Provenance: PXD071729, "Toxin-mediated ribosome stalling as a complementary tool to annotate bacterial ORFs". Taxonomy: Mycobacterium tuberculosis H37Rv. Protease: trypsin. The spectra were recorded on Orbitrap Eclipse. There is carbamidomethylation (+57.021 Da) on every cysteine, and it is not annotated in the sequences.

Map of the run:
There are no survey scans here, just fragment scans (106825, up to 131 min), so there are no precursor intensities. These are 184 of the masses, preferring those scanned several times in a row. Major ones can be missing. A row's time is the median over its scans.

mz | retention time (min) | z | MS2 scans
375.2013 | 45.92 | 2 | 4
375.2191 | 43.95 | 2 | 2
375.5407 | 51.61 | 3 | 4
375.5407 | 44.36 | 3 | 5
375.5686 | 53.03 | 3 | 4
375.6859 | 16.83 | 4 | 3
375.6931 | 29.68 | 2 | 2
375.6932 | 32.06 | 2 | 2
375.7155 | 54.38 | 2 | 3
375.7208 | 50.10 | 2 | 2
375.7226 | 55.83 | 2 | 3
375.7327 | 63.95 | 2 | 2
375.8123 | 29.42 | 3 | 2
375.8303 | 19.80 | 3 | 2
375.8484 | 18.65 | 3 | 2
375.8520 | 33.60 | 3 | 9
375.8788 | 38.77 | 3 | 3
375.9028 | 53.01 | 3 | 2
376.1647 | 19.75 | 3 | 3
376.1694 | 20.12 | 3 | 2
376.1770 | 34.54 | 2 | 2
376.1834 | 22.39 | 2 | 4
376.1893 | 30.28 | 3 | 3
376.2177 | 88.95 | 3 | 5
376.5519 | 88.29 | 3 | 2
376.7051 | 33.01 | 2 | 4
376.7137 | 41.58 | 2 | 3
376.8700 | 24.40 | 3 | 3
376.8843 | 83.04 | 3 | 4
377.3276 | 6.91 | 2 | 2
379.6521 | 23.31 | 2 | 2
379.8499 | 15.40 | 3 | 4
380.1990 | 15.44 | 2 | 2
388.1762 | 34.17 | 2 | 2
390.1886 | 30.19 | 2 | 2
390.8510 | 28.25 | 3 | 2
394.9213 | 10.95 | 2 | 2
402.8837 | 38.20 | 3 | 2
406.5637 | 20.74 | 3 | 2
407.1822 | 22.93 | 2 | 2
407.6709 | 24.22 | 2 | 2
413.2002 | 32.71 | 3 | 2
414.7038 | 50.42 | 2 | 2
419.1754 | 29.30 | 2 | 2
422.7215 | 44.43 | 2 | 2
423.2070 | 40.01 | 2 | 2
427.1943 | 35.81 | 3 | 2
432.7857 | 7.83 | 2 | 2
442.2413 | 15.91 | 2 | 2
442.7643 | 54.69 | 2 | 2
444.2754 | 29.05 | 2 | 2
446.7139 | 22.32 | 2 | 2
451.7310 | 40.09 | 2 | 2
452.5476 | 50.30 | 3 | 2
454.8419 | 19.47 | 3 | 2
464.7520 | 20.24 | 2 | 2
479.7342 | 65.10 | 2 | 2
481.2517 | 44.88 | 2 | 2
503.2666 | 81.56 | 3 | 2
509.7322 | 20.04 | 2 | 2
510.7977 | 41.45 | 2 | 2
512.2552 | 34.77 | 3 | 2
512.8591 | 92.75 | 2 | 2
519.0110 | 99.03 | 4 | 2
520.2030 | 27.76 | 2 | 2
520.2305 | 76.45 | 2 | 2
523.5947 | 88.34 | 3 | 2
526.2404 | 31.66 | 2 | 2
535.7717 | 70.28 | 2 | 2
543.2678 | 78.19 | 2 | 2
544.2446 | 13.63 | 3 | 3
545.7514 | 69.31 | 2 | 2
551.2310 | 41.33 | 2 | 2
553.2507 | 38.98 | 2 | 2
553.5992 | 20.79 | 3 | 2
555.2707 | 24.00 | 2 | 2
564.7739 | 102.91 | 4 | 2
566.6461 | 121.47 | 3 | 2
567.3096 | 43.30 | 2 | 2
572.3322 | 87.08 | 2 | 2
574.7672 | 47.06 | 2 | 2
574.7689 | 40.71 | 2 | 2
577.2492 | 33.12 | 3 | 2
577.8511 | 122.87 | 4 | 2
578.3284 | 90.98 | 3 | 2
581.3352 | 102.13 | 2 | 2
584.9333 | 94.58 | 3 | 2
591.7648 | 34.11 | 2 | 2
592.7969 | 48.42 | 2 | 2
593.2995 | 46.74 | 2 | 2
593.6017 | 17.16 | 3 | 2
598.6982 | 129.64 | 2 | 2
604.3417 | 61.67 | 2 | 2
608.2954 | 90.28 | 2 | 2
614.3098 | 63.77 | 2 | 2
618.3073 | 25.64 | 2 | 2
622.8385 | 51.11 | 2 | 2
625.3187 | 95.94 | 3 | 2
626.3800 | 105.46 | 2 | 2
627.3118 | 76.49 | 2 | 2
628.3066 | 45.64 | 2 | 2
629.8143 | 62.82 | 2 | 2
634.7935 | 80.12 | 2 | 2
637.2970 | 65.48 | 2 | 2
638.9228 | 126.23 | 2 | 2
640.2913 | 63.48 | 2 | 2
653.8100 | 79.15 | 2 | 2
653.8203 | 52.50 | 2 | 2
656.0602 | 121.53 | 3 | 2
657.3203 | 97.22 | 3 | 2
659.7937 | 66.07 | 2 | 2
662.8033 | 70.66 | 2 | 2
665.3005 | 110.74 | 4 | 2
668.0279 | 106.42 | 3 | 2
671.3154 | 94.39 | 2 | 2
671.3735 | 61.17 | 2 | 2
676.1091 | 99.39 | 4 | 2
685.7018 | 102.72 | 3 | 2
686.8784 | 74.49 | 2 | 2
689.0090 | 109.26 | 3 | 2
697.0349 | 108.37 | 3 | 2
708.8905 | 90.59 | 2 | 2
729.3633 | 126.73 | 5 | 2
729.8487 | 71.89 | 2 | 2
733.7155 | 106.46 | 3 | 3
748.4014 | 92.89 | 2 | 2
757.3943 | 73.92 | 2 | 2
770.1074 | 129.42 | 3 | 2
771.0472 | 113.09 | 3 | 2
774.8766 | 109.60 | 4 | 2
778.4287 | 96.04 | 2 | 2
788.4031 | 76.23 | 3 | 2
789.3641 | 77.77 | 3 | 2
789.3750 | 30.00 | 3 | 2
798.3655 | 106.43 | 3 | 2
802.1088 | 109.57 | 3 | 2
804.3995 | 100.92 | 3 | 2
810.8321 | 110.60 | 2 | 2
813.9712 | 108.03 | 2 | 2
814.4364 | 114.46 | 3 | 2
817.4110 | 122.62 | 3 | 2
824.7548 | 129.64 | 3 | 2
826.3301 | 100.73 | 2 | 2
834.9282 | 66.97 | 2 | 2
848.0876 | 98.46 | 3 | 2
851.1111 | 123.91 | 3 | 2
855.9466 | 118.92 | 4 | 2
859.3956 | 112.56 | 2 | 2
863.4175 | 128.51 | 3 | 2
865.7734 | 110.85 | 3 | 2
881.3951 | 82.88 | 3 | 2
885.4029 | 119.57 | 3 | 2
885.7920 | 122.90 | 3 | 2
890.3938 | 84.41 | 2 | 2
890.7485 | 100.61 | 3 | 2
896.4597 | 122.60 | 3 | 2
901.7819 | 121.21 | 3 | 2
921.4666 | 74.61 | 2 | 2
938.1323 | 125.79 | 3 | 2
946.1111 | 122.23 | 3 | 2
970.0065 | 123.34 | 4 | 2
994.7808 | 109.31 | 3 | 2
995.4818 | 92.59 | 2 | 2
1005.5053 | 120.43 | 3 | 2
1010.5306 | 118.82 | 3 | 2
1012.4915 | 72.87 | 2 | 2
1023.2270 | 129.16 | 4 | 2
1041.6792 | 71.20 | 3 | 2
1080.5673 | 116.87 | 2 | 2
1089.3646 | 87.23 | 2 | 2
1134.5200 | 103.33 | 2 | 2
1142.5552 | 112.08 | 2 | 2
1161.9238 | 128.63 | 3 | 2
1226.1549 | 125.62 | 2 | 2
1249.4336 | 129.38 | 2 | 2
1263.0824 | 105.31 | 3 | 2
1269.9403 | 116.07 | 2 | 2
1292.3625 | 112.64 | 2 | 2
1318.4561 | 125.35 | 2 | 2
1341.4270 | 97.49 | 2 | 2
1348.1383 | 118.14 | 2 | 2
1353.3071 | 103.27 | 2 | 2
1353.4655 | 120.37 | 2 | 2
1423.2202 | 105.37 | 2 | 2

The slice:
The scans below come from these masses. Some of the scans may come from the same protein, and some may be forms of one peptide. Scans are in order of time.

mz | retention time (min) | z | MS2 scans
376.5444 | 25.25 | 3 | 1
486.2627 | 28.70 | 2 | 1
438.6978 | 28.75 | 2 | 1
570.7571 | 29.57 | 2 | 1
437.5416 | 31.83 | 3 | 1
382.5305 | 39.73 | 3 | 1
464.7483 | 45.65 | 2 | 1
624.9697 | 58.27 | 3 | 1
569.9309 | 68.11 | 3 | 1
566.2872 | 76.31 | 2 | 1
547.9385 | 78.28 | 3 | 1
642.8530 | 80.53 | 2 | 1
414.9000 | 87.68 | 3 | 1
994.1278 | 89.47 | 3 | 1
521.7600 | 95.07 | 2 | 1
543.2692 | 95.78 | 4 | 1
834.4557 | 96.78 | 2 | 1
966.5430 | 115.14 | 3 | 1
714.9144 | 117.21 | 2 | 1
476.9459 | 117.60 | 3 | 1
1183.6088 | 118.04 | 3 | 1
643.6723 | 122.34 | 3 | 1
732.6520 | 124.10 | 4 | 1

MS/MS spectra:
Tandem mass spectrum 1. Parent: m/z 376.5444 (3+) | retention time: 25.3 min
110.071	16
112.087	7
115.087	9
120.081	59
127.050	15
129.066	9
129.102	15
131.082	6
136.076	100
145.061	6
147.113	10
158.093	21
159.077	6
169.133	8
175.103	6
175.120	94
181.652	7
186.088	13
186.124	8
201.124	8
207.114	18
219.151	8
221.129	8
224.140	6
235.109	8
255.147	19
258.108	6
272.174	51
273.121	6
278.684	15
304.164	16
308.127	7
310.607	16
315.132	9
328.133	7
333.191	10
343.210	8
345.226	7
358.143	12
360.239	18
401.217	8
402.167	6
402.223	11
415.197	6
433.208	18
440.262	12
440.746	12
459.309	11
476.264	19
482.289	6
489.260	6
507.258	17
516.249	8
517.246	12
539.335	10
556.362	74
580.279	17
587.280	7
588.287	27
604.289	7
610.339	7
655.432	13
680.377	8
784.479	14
Best match: ASGQEVPVGKR [0.99]
From: Chaperone protein HtpG (htpG, P9WMJ7)
Labelled peaks:
112.087: imm(R-NH3)
131.082: a_2
158.093: y_1-NH3
159.077: b_2
175.120: y_1
273.121: internal SGQ
278.684: y_5 2+
315.132: internal GQE
343.210: y_3-NH3
360.239: y_3
402.167: internal SGQE
459.309: y_4
539.335: y_5-NH3
556.362: y_5
655.432: y_6
784.479: y_7

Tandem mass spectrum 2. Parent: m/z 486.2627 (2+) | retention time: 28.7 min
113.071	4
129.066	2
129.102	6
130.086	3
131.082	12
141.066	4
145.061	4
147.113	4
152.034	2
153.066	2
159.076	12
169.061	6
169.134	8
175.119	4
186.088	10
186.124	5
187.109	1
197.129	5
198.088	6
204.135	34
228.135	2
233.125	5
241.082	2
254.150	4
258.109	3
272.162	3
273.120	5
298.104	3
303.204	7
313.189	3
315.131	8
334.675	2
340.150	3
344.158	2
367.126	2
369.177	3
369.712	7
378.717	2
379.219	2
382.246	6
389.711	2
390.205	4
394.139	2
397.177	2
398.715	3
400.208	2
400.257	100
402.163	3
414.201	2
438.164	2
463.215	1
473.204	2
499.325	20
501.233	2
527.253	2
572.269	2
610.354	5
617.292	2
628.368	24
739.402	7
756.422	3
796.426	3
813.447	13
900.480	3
Against scan 1, the neutral mass is about 156.10 Da lighter. Shared peaks include scan 1's b_2. Moved by the same mass: that scan's y_3 to 204.135 (y_2 here), y_4 to 303.204 (y_3 here), y_5 to 400.257 (y_4 here), y_6 to 499.325 (y_5 here), y_7 to 628.368 (y_6 here).
Best match: ASGQEVPVGK [0.99]
From: Chaperone protein HtpG (htpG, P9WMJ7)
Labelled peaks:
129.102: y_1-H2O
130.086: y_1-NH3
131.082: a_2
141.066: b_2-H2O
145.061: internal SG
147.113: y_1
159.076: b_2
169.134: internal VP-CO
186.088: internal GQ
186.124: y_2-H2O
187.109: y_2-NH3
197.129: internal VP
198.088: b_3-H2O
204.135: y_2
254.150: internal PVG
258.109: internal QE
273.120: internal SGQ
303.204: y_3
315.131: internal GQE
344.158: b_4
369.712: y_7-H2O 2+
378.717: y_7 2+
382.246: y_4-H2O
398.715: y_8-NH3 2+
400.257: y_4
402.163: internal SGQE
414.201: internal GQEV
473.204: b_5
499.325: y_5
572.269: b_6
610.354: y_6-H2O
628.368: y_6
739.402: y_7-NH3
756.422: y_7
796.426: y_8-NH3
813.447: y_8
900.480: y_9

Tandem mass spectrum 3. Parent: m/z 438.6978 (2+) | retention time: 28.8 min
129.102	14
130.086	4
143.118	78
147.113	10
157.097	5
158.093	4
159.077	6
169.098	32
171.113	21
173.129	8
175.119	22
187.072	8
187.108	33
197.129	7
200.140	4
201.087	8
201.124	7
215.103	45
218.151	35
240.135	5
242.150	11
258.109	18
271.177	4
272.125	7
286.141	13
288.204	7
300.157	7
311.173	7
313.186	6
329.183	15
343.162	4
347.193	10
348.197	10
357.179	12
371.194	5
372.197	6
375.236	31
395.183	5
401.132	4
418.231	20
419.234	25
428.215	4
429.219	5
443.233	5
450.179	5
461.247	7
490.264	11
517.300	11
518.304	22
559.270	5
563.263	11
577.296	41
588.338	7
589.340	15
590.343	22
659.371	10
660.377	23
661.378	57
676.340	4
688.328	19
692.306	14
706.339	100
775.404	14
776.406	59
Best match: SPELCDR [0.90]
From: Conserved ATPase (Rv0435c, P96281)
Labelled peaks:
157.097: a_2
158.093: y_1-NH3
175.119: y_1
286.141: a_3
395.183: y_6 2+
450.179: y_3
563.263: y_4
692.306: y_5
Probably mixed in: VDAAVAEAK/2 at m/z 437.24, with y_1 147.113, b_2 215.103, y_2 218.151, y_3 347.193, b_4 357.179, y_4 418.231, y_5 517.300, y_6 588.338, y_7 659.371

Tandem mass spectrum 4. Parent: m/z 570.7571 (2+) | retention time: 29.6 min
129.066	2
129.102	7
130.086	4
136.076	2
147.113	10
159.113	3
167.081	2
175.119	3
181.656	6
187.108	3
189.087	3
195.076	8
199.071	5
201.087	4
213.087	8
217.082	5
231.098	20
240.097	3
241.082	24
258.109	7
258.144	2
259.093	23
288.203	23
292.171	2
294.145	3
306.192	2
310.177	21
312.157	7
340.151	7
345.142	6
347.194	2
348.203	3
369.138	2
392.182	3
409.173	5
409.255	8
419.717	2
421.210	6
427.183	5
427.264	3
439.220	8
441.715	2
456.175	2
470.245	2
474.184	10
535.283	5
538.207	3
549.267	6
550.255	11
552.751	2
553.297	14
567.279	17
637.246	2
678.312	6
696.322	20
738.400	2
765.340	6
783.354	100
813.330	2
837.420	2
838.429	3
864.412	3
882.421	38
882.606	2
Best match: EEVSEQEYK [0.99]
From: Chaperone protein HtpG (htpG, P9WMJ7)
Labelled peaks:
129.102: y_1-H2O
130.086: y_1-NH3
136.076: imm(Y)
147.113: y_1
159.113: internal VS-CO
187.108: internal VS
189.087: internal SE-CO
199.071: internal SE-H2O
217.082: internal SE
231.098: a_2
240.097: internal EQ-H2O
241.082: b_2-H2O
258.109: internal EQ
259.093: b_2
310.177: y_2
340.151: b_3-H2O
345.142: internal SEQ
392.182: y_6 2+
421.210: y_3-H2O
427.183: b_4-H2O
439.220: y_3
441.715: y_7 2+
474.184: internal SEQE
549.267: y_4-H2O
550.255: y_4-NH3
567.279: y_4
678.312: y_5-H2O
696.322: y_5
765.340: y_6-H2O
783.354: y_6
813.330: b_7-H2O
864.412: y_7-H2O
882.421: y_7

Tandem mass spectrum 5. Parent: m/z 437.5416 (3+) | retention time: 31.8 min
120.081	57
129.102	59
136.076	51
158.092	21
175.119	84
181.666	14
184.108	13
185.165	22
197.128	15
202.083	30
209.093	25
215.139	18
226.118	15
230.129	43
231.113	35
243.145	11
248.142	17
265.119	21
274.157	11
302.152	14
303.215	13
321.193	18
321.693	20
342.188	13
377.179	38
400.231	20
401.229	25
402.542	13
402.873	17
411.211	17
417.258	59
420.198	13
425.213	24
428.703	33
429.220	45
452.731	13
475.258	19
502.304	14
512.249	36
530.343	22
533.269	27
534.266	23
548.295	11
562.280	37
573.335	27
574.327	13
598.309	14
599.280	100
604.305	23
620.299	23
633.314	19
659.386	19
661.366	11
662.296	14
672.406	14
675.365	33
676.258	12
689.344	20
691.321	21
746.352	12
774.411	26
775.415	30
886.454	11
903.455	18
Best match: RGQSFDSGVSDR [0.99]
From: Conserved ATPase (Rv0435c, P96281)
Labelled peaks:
120.081: imm(F)
158.092: y_1-NH3
175.119: y_1
342.188: b_3
377.179: y_3
411.211: b_4-H2O
429.220: b_4
533.269: y_5
620.299: y_6
691.321: b_6
Probably mixed in: NKYEDEINKR/3 at m/z 436.89, with b_2 243.145, y_2 303.215, y_3 417.258, y_4 530.343, y_5 659.386, y_6 774.411, y_7 903.455

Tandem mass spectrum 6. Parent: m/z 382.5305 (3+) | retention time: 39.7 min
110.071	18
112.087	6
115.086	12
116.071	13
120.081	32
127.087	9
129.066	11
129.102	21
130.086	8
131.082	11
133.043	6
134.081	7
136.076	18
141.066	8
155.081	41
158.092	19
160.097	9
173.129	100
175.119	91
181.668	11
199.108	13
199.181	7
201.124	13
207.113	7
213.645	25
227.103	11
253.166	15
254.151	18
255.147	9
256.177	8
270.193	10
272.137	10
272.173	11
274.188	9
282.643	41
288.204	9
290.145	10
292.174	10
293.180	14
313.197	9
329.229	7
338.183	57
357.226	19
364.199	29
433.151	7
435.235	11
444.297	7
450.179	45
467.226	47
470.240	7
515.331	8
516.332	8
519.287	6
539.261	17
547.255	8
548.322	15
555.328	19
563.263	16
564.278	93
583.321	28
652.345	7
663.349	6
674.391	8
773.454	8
Relative to scan 3, the neutral mass is about 269.19 Da heavier. Shared peaks include scan 3's y_1, y_3 and y_4.
Best match: LRSPELCDR [0.99]
From: Conserved ATPase (Rv0435c, P96281)
Labelled peaks:
112.087: imm(R-NH3)
127.087: b_2-NH3 2+
133.043: imm(C(cam))
158.092: y_1-NH3
175.119: y_1
253.166: b_2-NH3
270.193: b_2
272.137: y_2-H2O
290.145: y_2
329.229: a_3
357.226: b_3
433.151: y_3-NH3
450.179: y_3
555.328: a_5
563.263: y_4
583.321: b_5

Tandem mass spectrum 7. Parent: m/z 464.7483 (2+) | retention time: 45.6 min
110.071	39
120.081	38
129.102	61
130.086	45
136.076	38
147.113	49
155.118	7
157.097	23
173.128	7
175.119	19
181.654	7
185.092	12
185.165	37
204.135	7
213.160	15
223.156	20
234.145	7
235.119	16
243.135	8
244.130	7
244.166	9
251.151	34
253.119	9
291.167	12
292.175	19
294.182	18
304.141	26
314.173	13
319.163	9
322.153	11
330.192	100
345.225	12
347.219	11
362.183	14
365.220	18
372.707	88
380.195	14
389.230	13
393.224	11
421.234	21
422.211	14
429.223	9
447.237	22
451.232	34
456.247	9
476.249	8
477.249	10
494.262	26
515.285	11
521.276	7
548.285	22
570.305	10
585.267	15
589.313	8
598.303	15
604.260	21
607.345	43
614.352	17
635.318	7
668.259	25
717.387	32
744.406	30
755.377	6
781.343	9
Best match: SPHLEAFK [0.99]
From: Chaperone protein HtpG (htpG, P9WMJ7)
Labelled peaks:
110.071: imm(H)
120.081: imm(F)
129.102: y_1-H2O
130.086: y_1-NH3
147.113: y_1
157.097: a_2
185.092: b_2
294.182: y_2
304.141: b_3-H2O
314.173: internal LEA
322.153: b_3
362.183: internal HLE-H2O
365.220: y_3
372.707: y_6 2+
380.195: internal HLE
421.234: y_7 2+
451.232: internal HLEA
476.249: y_4-H2O
477.249: internal PHLE
494.262: y_4
548.285: internal PHLEA
607.345: y_5
635.318: b_6
744.406: y_6
Probably mixed in: KDSIAVISM[Oxidation]DDGK/3 at m/z 465.57, with y_2 204.135, b_2 244.130, y_3 319.163, b_5 515.285, b_6 614.352, y_6 668.259, y_7 781.343

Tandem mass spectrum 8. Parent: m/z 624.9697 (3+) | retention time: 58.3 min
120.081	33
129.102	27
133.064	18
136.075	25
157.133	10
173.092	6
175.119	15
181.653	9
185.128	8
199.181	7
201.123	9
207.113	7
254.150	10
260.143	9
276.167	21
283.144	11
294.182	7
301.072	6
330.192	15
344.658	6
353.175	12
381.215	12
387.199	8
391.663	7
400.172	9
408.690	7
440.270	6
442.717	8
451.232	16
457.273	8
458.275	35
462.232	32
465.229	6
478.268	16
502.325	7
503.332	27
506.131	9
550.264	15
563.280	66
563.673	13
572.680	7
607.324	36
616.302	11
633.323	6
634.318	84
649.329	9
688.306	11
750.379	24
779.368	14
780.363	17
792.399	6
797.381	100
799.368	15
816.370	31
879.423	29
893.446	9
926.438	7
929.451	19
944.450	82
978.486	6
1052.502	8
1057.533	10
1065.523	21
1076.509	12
Best match: MKDGQQQIFYATGETR [0.99]
From: Chaperone protein HtpG (htpG, P9WMJ7)
Labelled peaks:
120.081: imm(F)
136.075: imm(Y)
173.092: internal AT
175.119: y_1
260.143: b_2
276.167: y_2
344.658: b_6 2+
387.199: y_3-H2O
400.172: b_7-NH3 2+
408.690: b_7 2+
462.232: y_4
465.229: b_8 2+
563.280: y_5
616.302: y_6-H2O
634.318: y_6
688.306: b_6
779.368: y_7-H2O
797.381: y_7
799.368: b_14 2+
816.370: b_7
926.438: y_8-H2O
929.451: b_8
944.450: y_8
1057.533: y_9
1076.509: b_9

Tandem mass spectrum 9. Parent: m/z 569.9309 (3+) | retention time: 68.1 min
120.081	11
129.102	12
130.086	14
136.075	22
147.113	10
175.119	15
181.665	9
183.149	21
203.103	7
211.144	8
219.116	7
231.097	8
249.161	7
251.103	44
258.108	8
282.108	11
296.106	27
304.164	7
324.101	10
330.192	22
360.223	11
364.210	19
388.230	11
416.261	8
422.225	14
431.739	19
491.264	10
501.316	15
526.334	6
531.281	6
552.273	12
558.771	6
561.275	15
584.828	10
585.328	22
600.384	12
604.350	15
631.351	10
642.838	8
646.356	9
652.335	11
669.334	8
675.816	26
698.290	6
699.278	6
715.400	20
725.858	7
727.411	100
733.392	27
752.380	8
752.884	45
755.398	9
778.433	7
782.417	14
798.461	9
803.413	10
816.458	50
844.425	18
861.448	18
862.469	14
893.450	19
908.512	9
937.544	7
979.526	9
Best match: EEVSEQEYKEFYK [0.60]
From: Chaperone protein HtpG (htpG, P9WMJ7), if the peptide is right
Labelled peaks:
120.081: imm(F)
129.102: y_1-H2O
130.086: y_1-NH3
136.075: imm(Y)
147.113: y_1
231.097: a_2
558.771: y_8-H2O 2+
675.816: y_10 2+
Probably mixed in: DYQELMNVK/2 at m/z 570.27, with y_3 360.223, y_4 491.264, y_5 604.350, y_6 733.392, y_7 861.448

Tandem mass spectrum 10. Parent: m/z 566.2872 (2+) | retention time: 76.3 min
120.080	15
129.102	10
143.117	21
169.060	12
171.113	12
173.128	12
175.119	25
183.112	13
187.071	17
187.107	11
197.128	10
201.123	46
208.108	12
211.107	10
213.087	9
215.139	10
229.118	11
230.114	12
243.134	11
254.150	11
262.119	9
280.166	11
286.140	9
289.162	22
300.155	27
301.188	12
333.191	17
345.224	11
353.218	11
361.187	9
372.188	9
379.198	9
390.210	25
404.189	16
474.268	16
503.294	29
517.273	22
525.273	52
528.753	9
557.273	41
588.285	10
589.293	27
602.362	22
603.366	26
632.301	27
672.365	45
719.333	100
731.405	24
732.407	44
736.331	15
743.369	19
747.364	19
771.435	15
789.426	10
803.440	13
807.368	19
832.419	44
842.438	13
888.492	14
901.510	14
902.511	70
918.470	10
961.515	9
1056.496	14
Best match: EGLLSDIDNR [0.99]
From: Chaperone protein HtpG (htpG, P9WMJ7)
Labelled peaks:
169.060: b_2-H2O
175.119: y_1
187.071: b_2
289.162: y_2
300.155: b_3
404.189: y_3
517.273: y_4
632.301: y_5
719.333: y_6
832.419: y_7
Probably mixed in: EVGLEVLGSAR/2 at m/z 565.32, with b_2 229.118, b_3 286.140, y_4 390.210, y_5 503.294, y_6 602.362, y_7 731.405, y_9 901.510

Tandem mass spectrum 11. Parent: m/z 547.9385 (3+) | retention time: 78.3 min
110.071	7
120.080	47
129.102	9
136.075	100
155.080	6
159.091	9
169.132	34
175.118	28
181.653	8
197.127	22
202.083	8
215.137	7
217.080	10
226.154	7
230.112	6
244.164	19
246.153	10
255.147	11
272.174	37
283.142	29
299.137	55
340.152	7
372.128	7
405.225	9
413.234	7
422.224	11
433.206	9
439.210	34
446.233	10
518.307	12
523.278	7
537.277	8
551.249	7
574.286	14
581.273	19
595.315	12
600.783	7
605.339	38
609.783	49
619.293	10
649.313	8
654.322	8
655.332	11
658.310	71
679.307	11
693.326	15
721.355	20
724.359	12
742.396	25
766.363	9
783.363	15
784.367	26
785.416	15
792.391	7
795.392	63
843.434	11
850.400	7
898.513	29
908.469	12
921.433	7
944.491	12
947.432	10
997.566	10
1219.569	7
Best match: NAHVEQLEFQAEAR [0.99]
From: Chaperone protein HtpG (htpG, P9WMJ7)
Labelled peaks:
110.071: imm(H)
120.080: imm(F)
175.118: y_1
246.153: y_2
340.152: b_6 2+
446.233: y_4
551.249: b_5
574.286: y_5
679.307: b_6
721.355: y_6
792.391: b_7
850.400: y_7
921.433: b_8
Probably mixed in: YYPGGCTTHSIVMR/3 at m/z 547.92, with y_3 405.225, y_4 518.307, y_5 605.339, y_6 742.396, y_8 944.491

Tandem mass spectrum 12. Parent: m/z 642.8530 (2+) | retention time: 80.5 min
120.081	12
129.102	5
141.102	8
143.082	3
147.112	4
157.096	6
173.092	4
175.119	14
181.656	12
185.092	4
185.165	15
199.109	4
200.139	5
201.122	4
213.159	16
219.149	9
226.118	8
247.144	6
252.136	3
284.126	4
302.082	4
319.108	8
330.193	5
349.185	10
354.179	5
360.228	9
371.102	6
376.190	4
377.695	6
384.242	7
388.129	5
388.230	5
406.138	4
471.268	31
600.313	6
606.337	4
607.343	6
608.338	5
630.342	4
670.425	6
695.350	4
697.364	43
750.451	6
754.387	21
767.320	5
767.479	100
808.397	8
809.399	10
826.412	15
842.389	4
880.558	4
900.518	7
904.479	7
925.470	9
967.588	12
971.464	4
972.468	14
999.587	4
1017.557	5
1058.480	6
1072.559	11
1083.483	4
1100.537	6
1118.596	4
Best match: LVFVEPPDAAAR [0.99]
From: Conserved ATPase (Rv0435c, P96281)
Labelled peaks:
120.081: imm(F)
175.119: y_1
185.165: a_2
213.159: b_2
284.126: internal PDA
349.185: y_7 2+
360.228: b_3
388.230: y_4
600.313: y_6
697.364: y_7
808.397: y_8-H2O
826.412: y_8
925.470: y_9

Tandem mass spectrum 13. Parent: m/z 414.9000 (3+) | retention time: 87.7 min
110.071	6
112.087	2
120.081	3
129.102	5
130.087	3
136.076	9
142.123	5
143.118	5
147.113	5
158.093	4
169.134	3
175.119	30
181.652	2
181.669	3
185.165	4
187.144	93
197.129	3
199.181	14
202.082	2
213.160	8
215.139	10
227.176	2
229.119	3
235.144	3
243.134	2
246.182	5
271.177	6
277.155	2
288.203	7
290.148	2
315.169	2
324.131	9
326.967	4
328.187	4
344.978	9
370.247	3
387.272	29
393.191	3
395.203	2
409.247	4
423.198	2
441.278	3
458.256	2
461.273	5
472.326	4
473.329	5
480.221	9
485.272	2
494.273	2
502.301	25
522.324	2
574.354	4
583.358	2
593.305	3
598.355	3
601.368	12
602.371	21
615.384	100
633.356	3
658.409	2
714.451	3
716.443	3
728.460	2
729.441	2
Best match: DAHVGIQLYVK [0.90]
From: Chaperone protein HtpG (htpG, P9WMJ7)
Labelled peaks:
110.071: imm(H)
129.102: y_1-H2O
130.087: y_1-NH3
136.076: imm(Y)
147.113: y_1
246.182: y_2
324.131: b_3
395.203: a_4
409.247: y_3
423.198: b_4
480.221: b_5
522.324: y_4
593.305: b_6
633.356: y_5-NH3

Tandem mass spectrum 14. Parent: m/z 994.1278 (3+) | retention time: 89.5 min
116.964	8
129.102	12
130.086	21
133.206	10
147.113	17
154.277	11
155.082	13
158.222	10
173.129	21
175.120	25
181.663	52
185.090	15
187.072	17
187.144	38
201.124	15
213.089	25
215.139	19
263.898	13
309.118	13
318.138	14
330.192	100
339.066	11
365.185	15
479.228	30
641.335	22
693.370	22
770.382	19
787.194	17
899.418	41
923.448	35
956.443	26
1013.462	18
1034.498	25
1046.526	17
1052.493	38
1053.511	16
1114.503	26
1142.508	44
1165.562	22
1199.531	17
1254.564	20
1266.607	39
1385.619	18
Best match: RTPASQEEGGEGGEETVTIETETLNSMK [0.99]
From: Chaperone protein HtpG (htpG, P9WMJ7)
Labelled peaks:
129.102: y_1-H2O
130.086: y_1-NH3
147.113: y_1
173.129: internal TV-CO
187.072: internal EG
187.144: internal TI-CO
201.124: internal TV
215.139: internal TI
365.185: y_3
479.228: y_4
641.335: b_6
693.370: y_6
770.382: b_7
899.418: b_8
923.448: y_8
956.443: b_9
1013.462: b_10
1034.498: y_9-H2O
1052.493: y_9
1142.508: b_11
1165.562: y_10
1199.531: b_12
1266.607: y_11

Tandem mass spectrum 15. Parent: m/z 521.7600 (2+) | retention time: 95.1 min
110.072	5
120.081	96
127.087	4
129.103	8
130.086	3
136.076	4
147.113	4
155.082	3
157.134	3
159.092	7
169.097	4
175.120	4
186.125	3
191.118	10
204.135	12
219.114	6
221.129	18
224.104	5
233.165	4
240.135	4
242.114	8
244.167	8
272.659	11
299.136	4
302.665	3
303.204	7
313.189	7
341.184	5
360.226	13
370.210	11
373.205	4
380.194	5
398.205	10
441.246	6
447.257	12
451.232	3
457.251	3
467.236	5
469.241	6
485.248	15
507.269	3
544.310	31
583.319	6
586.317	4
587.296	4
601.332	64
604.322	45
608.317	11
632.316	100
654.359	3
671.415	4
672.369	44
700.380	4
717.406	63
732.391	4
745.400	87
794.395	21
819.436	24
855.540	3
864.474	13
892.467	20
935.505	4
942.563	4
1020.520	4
Best match: TFWTQFGR [0.98]
From: Chaperone protein HtpG (htpG, P9WMJ7)
Labelled peaks:
120.081: imm(F)
159.092: imm(W)
175.120: y_1
221.129: a_2
507.269: y_4
608.317: y_5
794.395: y_6
Probably mixed in: RPSGSFIFAGPSGVGK/3 at m/z 521.95, with y_1 147.113, y_2 204.135, y_3 303.204, y_4 360.226, y_5 447.257, b_5 485.248, y_6 544.310, y_7 601.332, b_6 632.316, y_8 672.369, b_7 745.400, y_9 819.436, b_8 892.467, b_10 1020.520

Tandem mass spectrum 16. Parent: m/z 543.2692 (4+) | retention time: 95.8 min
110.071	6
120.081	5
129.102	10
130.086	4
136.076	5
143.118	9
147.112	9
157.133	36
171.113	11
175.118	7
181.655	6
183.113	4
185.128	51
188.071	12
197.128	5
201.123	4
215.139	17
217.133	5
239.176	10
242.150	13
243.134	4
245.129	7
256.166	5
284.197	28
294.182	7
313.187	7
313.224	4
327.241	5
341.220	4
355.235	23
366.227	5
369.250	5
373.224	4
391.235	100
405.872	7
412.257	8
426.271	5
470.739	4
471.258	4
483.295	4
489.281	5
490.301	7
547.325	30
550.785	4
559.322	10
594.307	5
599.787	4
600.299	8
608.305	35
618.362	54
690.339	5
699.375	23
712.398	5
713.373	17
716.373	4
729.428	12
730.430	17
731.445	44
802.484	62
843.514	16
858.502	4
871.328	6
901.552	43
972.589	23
Best match: NKDLEVDTSDLHIEIDADK [0.90]
From: Chaperone protein HtpG (htpG, P9WMJ7)
Labelled peaks:
110.071: imm(H)
129.102: y_1-H2O
130.086: y_1-NH3
147.112: y_1
470.739: y_8 2+
471.258: b_4
600.299: b_5
690.339: y_6
699.375: b_6
Probably mixed in: IAVAIAGVPFK/2 at m/z 543.34, with b_2 185.128, b_3 284.197, y_2 294.182, b_4 355.235, y_3 391.235, y_4 490.301, y_5 547.325, y_6 618.362, y_7 731.445, y_8 802.484, y_9 901.552, y_10 972.589

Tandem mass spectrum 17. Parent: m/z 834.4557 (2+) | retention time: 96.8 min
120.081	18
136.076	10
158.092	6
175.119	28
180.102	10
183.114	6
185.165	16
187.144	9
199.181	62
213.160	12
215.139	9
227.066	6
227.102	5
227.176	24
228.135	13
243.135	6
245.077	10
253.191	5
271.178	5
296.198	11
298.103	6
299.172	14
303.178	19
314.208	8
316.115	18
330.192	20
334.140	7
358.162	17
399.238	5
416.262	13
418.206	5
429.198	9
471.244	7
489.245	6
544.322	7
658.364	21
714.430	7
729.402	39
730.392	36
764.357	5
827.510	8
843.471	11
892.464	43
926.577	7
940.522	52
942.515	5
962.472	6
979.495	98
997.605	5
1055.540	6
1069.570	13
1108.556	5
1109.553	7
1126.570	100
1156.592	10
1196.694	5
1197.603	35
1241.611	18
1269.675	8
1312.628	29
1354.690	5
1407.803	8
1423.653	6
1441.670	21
Best match: LVTLDGPEIGALAAGDR [0.98]
From: Conserved ATPase (Rv0435c, P96281)
Labelled peaks:
158.092: y_1-NH3
175.119: y_1
185.165: a_2
213.160: b_2
296.198: b_3-H2O
314.208: b_3
418.206: y_4
489.245: y_5
730.392: y_8
843.471: y_9
1069.570: y_11
1108.556: y_12-H2O
1109.553: y_12-NH3
1126.570: y_12
1241.611: y_13
1354.690: y_14
Probably mixed in: LLEDAFSYANQLGAR/2 at m/z 834.42, with b_2 227.176, y_3 303.178, y_4 416.262, b_4 471.244, y_5 544.322, y_6 658.364, y_7 729.402, y_8 892.464, y_9 979.495, y_11 1197.603, y_12 1312.628, y_13 1441.670

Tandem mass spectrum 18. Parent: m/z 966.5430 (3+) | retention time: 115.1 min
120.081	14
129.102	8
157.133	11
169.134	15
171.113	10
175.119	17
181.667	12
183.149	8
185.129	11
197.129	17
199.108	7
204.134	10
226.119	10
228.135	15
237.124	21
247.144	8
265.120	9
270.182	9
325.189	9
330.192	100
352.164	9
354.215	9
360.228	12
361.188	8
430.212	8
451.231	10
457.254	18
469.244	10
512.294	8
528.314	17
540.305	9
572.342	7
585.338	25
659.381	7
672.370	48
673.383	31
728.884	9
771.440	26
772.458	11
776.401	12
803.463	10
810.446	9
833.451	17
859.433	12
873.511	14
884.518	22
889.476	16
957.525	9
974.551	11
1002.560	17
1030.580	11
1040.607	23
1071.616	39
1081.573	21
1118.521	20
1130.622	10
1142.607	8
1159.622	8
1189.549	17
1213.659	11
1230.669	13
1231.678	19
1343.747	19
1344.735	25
Best match: LALDEPHLLQTLGAGTNLGVLVSGPAGVGK [0.99]
From: Conserved ATPase (Rv0435c, P96281)
Labelled peaks:
129.102: y_1-H2O
157.133: a_2
185.129: b_2
204.134: y_2
226.119: internal GPA
228.135: internal AGV
270.182: internal LGV
325.189: internal PAGV
360.228: y_4
512.294: y_12-NH3 2+
528.314: y_6
585.338: y_7
672.370: y_8
771.440: y_9
776.401: b_7
884.518: y_10
889.476: b_8
1002.560: b_9
1040.607: y_12
1130.622: b_10
1213.659: b_11-H2O
1231.678: b_11
1344.735: b_12

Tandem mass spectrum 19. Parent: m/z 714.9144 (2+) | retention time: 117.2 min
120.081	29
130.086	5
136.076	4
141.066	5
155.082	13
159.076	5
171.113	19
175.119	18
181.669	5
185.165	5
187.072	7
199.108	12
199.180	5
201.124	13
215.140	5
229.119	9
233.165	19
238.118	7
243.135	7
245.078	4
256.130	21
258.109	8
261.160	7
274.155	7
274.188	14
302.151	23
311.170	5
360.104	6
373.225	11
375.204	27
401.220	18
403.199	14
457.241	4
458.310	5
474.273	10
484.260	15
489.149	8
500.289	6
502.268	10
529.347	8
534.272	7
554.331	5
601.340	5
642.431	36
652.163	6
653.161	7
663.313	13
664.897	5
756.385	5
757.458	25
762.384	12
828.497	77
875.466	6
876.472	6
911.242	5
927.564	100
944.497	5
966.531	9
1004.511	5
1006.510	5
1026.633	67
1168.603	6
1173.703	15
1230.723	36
Best match: TPGFVVADLAALVR [0.99]
From: Conserved ATPase (Rv0435c, P96281)
Labelled peaks:
120.081: imm(F)
155.082: internal PG
159.076: internal AD-CO
171.113: a_2
175.119: y_1
187.072: internal AD
199.108: b_2
201.124: internal DL-CO
229.119: internal DL
238.118: b_3-H2O
256.130: b_3
274.188: y_2
302.151: internal PGF
375.204: a_4
401.220: internal PGFV
403.199: b_4
458.310: y_4
474.273: a_5
484.260: b_5-H2O
500.289: internal PGFVV
502.268: b_5
529.347: y_5
601.340: b_6
642.431: y_6
757.458: y_7
828.497: y_8
927.564: y_9
1026.633: y_10
1173.703: y_11
1230.723: y_12

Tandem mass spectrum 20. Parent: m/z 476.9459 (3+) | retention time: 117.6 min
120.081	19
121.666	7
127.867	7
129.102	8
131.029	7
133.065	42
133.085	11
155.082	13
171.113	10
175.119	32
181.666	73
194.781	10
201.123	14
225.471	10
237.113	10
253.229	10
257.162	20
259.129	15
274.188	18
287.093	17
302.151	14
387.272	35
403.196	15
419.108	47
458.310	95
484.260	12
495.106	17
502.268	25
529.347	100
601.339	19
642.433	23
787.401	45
The same neutral mass as scan 19, in a different charge state and at about the same time. Shared peaks include that scan's b_4, b_5, b_6, y_1, y_2, y_4, y_5 and y_6.
Best match: TPGFVVADLAALVR [0.99]
From: Conserved ATPase (Rv0435c, P96281)
Labelled peaks:
120.081: imm(F)
155.082: internal PG
171.113: a_2
175.119: y_1
257.162: y_2-NH3
274.188: y_2
302.151: internal PGF
387.272: y_3
403.196: b_4
458.310: y_4
484.260: b_5-H2O
502.268: b_5
529.347: y_5
601.339: b_6
642.433: y_6
787.401: b_8

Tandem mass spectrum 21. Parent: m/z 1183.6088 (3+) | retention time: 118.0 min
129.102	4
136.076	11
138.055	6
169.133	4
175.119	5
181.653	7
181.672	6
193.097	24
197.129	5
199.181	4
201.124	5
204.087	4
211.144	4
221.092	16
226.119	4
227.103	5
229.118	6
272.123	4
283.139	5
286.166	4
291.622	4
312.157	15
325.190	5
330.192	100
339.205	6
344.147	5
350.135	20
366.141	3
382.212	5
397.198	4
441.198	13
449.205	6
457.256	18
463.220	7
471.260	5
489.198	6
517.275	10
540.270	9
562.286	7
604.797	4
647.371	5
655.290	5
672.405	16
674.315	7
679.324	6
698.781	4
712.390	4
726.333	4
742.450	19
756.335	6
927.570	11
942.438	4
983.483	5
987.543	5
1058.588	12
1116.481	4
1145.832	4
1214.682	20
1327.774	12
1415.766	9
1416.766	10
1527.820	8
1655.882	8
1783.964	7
Best match: GYEVLLLTDPVDEVWVGM[Oxidation]VPEFDGKPLQSVAK as its M+2 isotope [0.55]
From: Chaperone protein HtpG (htpG, P9WMJ7), if the peptide is right
Labelled peaks:
129.102: y_1-H2O
136.076: imm(Y)
193.097: a_2
201.124: y_2-NH3
221.092: b_2
312.157: internal DPV
339.205: internal PLQ
344.147: internal VDE
350.135: b_3
441.198: internal PVDE
449.205: b_4
489.198: internal PEFD
540.270: internal PVDEV
562.286: b_5
674.315: internal PEFDGK
742.450: y_7
927.570: y_9
1415.766: y_13
1416.766: y_13 isotope

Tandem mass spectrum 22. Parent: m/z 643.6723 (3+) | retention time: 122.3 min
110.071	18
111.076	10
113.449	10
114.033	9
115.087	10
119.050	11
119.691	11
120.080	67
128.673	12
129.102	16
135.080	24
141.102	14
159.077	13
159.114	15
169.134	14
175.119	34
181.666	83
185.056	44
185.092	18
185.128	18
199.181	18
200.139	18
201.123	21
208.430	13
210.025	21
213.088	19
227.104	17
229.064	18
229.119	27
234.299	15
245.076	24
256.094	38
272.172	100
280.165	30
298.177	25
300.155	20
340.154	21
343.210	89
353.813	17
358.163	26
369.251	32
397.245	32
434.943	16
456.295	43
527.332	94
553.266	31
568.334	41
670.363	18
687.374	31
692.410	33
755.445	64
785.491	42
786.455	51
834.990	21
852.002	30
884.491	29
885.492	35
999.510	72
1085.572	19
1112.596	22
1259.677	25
Best match: DSAPSLVFLDELDALAPR [0.99]
From: Conserved ATPase (Rv0435c, P96281)
Labelled peaks:
120.080: imm(F)
159.077: internal SA
175.119: y_1
185.056: b_2-H2O
185.092: internal PS
185.128: internal AL
201.123: internal SL
229.119: internal LD
245.076: internal DE
256.094: b_3-H2O
272.172: y_2
280.165: internal PSL-H2O
298.177: internal PSL
300.155: internal LDA
340.154: internal LDE-H2O
343.210: y_3
358.163: internal LDE
397.245: internal PSLV
456.295: y_4
527.332: y_5
553.266: b_6-H2O
755.445: y_7
884.491: y_8
999.510: y_9
1112.596: y_10
1259.677: y_11

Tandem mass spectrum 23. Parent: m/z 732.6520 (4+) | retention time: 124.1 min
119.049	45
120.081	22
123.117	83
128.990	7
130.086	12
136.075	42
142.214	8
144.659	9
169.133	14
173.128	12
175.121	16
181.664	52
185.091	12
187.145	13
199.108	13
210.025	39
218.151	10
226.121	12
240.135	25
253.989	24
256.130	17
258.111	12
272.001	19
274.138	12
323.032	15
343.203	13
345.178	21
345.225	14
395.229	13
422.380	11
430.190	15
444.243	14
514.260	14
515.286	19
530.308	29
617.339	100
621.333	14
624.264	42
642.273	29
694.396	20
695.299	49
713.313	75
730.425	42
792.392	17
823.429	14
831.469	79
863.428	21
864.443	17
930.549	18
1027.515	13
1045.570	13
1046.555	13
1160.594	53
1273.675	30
Best match: TTAAVAGLAAADTAVGTVLLDDVTLSNAGLR [0.90]
From: Conserved ATPase (Rv0435c, P96281)
Labelled peaks:
175.121: y_1
185.091: b_2-H2O
256.130: b_3-H2O
258.111: internal AAD
274.138: b_3
345.178: b_4
345.225: y_3
444.243: b_5
515.286: b_6
530.308: y_5
617.339: y_6
730.425: y_7
831.469: y_8
930.549: y_9
1045.570: y_10
1160.594: y_11
1273.675: y_12

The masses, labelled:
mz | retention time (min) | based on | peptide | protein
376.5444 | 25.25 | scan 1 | ASGQEVPVGKR | htpG
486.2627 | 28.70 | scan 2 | ASGQEVPVGK | htpG
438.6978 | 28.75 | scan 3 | SPELCDR | Conserved ATPase (P96281)
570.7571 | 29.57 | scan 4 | EEVSEQEYK | htpG
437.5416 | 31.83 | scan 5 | RGQSFDSGVSDR | Conserved ATPase (P96281)
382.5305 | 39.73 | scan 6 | LRSPELCDR | Conserved ATPase (P96281)
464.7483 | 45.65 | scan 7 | SPHLEAFK | htpG
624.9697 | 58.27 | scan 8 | MKDGQQQIFYATGETR | htpG
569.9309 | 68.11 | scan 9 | EEVSEQEYKEFYK (uncertain) | htpG, if the peptide is right
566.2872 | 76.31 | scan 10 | EGLLSDIDNR | htpG
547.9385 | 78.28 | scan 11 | NAHVEQLEFQAEAR | htpG
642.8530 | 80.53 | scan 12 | LVFVEPPDAAAR | Conserved ATPase (P96281)
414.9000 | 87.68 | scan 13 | DAHVGIQLYVK | htpG
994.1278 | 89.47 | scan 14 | RTPASQEEGGEGGEETVTIETETLNSMK | htpG
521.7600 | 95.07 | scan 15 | TFWTQFGR | htpG
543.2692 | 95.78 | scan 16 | NKDLEVDTSDLHIEIDADK | htpG
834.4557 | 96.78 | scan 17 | LVTLDGPEIGALAAGDR | Conserved ATPase (P96281)
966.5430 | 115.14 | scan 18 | LALDEPHLLQTLGAGTNLGVLVSGPAGVGK | Conserved ATPase (P96281)
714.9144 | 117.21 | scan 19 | TPGFVVADLAALVR | Conserved ATPase (P96281)
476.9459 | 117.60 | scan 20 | TPGFVVADLAALVR | Conserved ATPase (P96281)
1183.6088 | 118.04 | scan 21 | GYEVLLLTDPVDEVWVGM[Oxidation]VPEFDGKPLQSVAK as its M+2 isotope (uncertain) | htpG, if the peptide is right
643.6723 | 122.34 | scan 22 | DSAPSLVFLDELDALAPR | Conserved ATPase (P96281)
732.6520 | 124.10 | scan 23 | TTAAVAGLAAADTAVGTVLLDDVTLSNAGLR | Conserved ATPase (P96281)

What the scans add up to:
- Scans 1, 2, 4, 7, 8, 10, 11, 13, 14, 15 and 16: 11 peptides of Chaperone protein HtpG (htpG, P9WMJ7). These scans cover residues 2-15, 54-72, 221-248, 256-264, 309-319, 390-397, 401-410, 438-453, 459-466 and 571-581 of its 647 residues. Scans 9 and 21 may belong here too.
- Scans 3, 5, 6, 12, 17, 18, 19, 20, 22 and 23: 9 peptides of Conserved ATPase (Rv0435c, P96281). These scans cover residues 53-83, 231-260, 273-289, 356-364, 401-414, 555-584 and 627-638 of its 728 residues.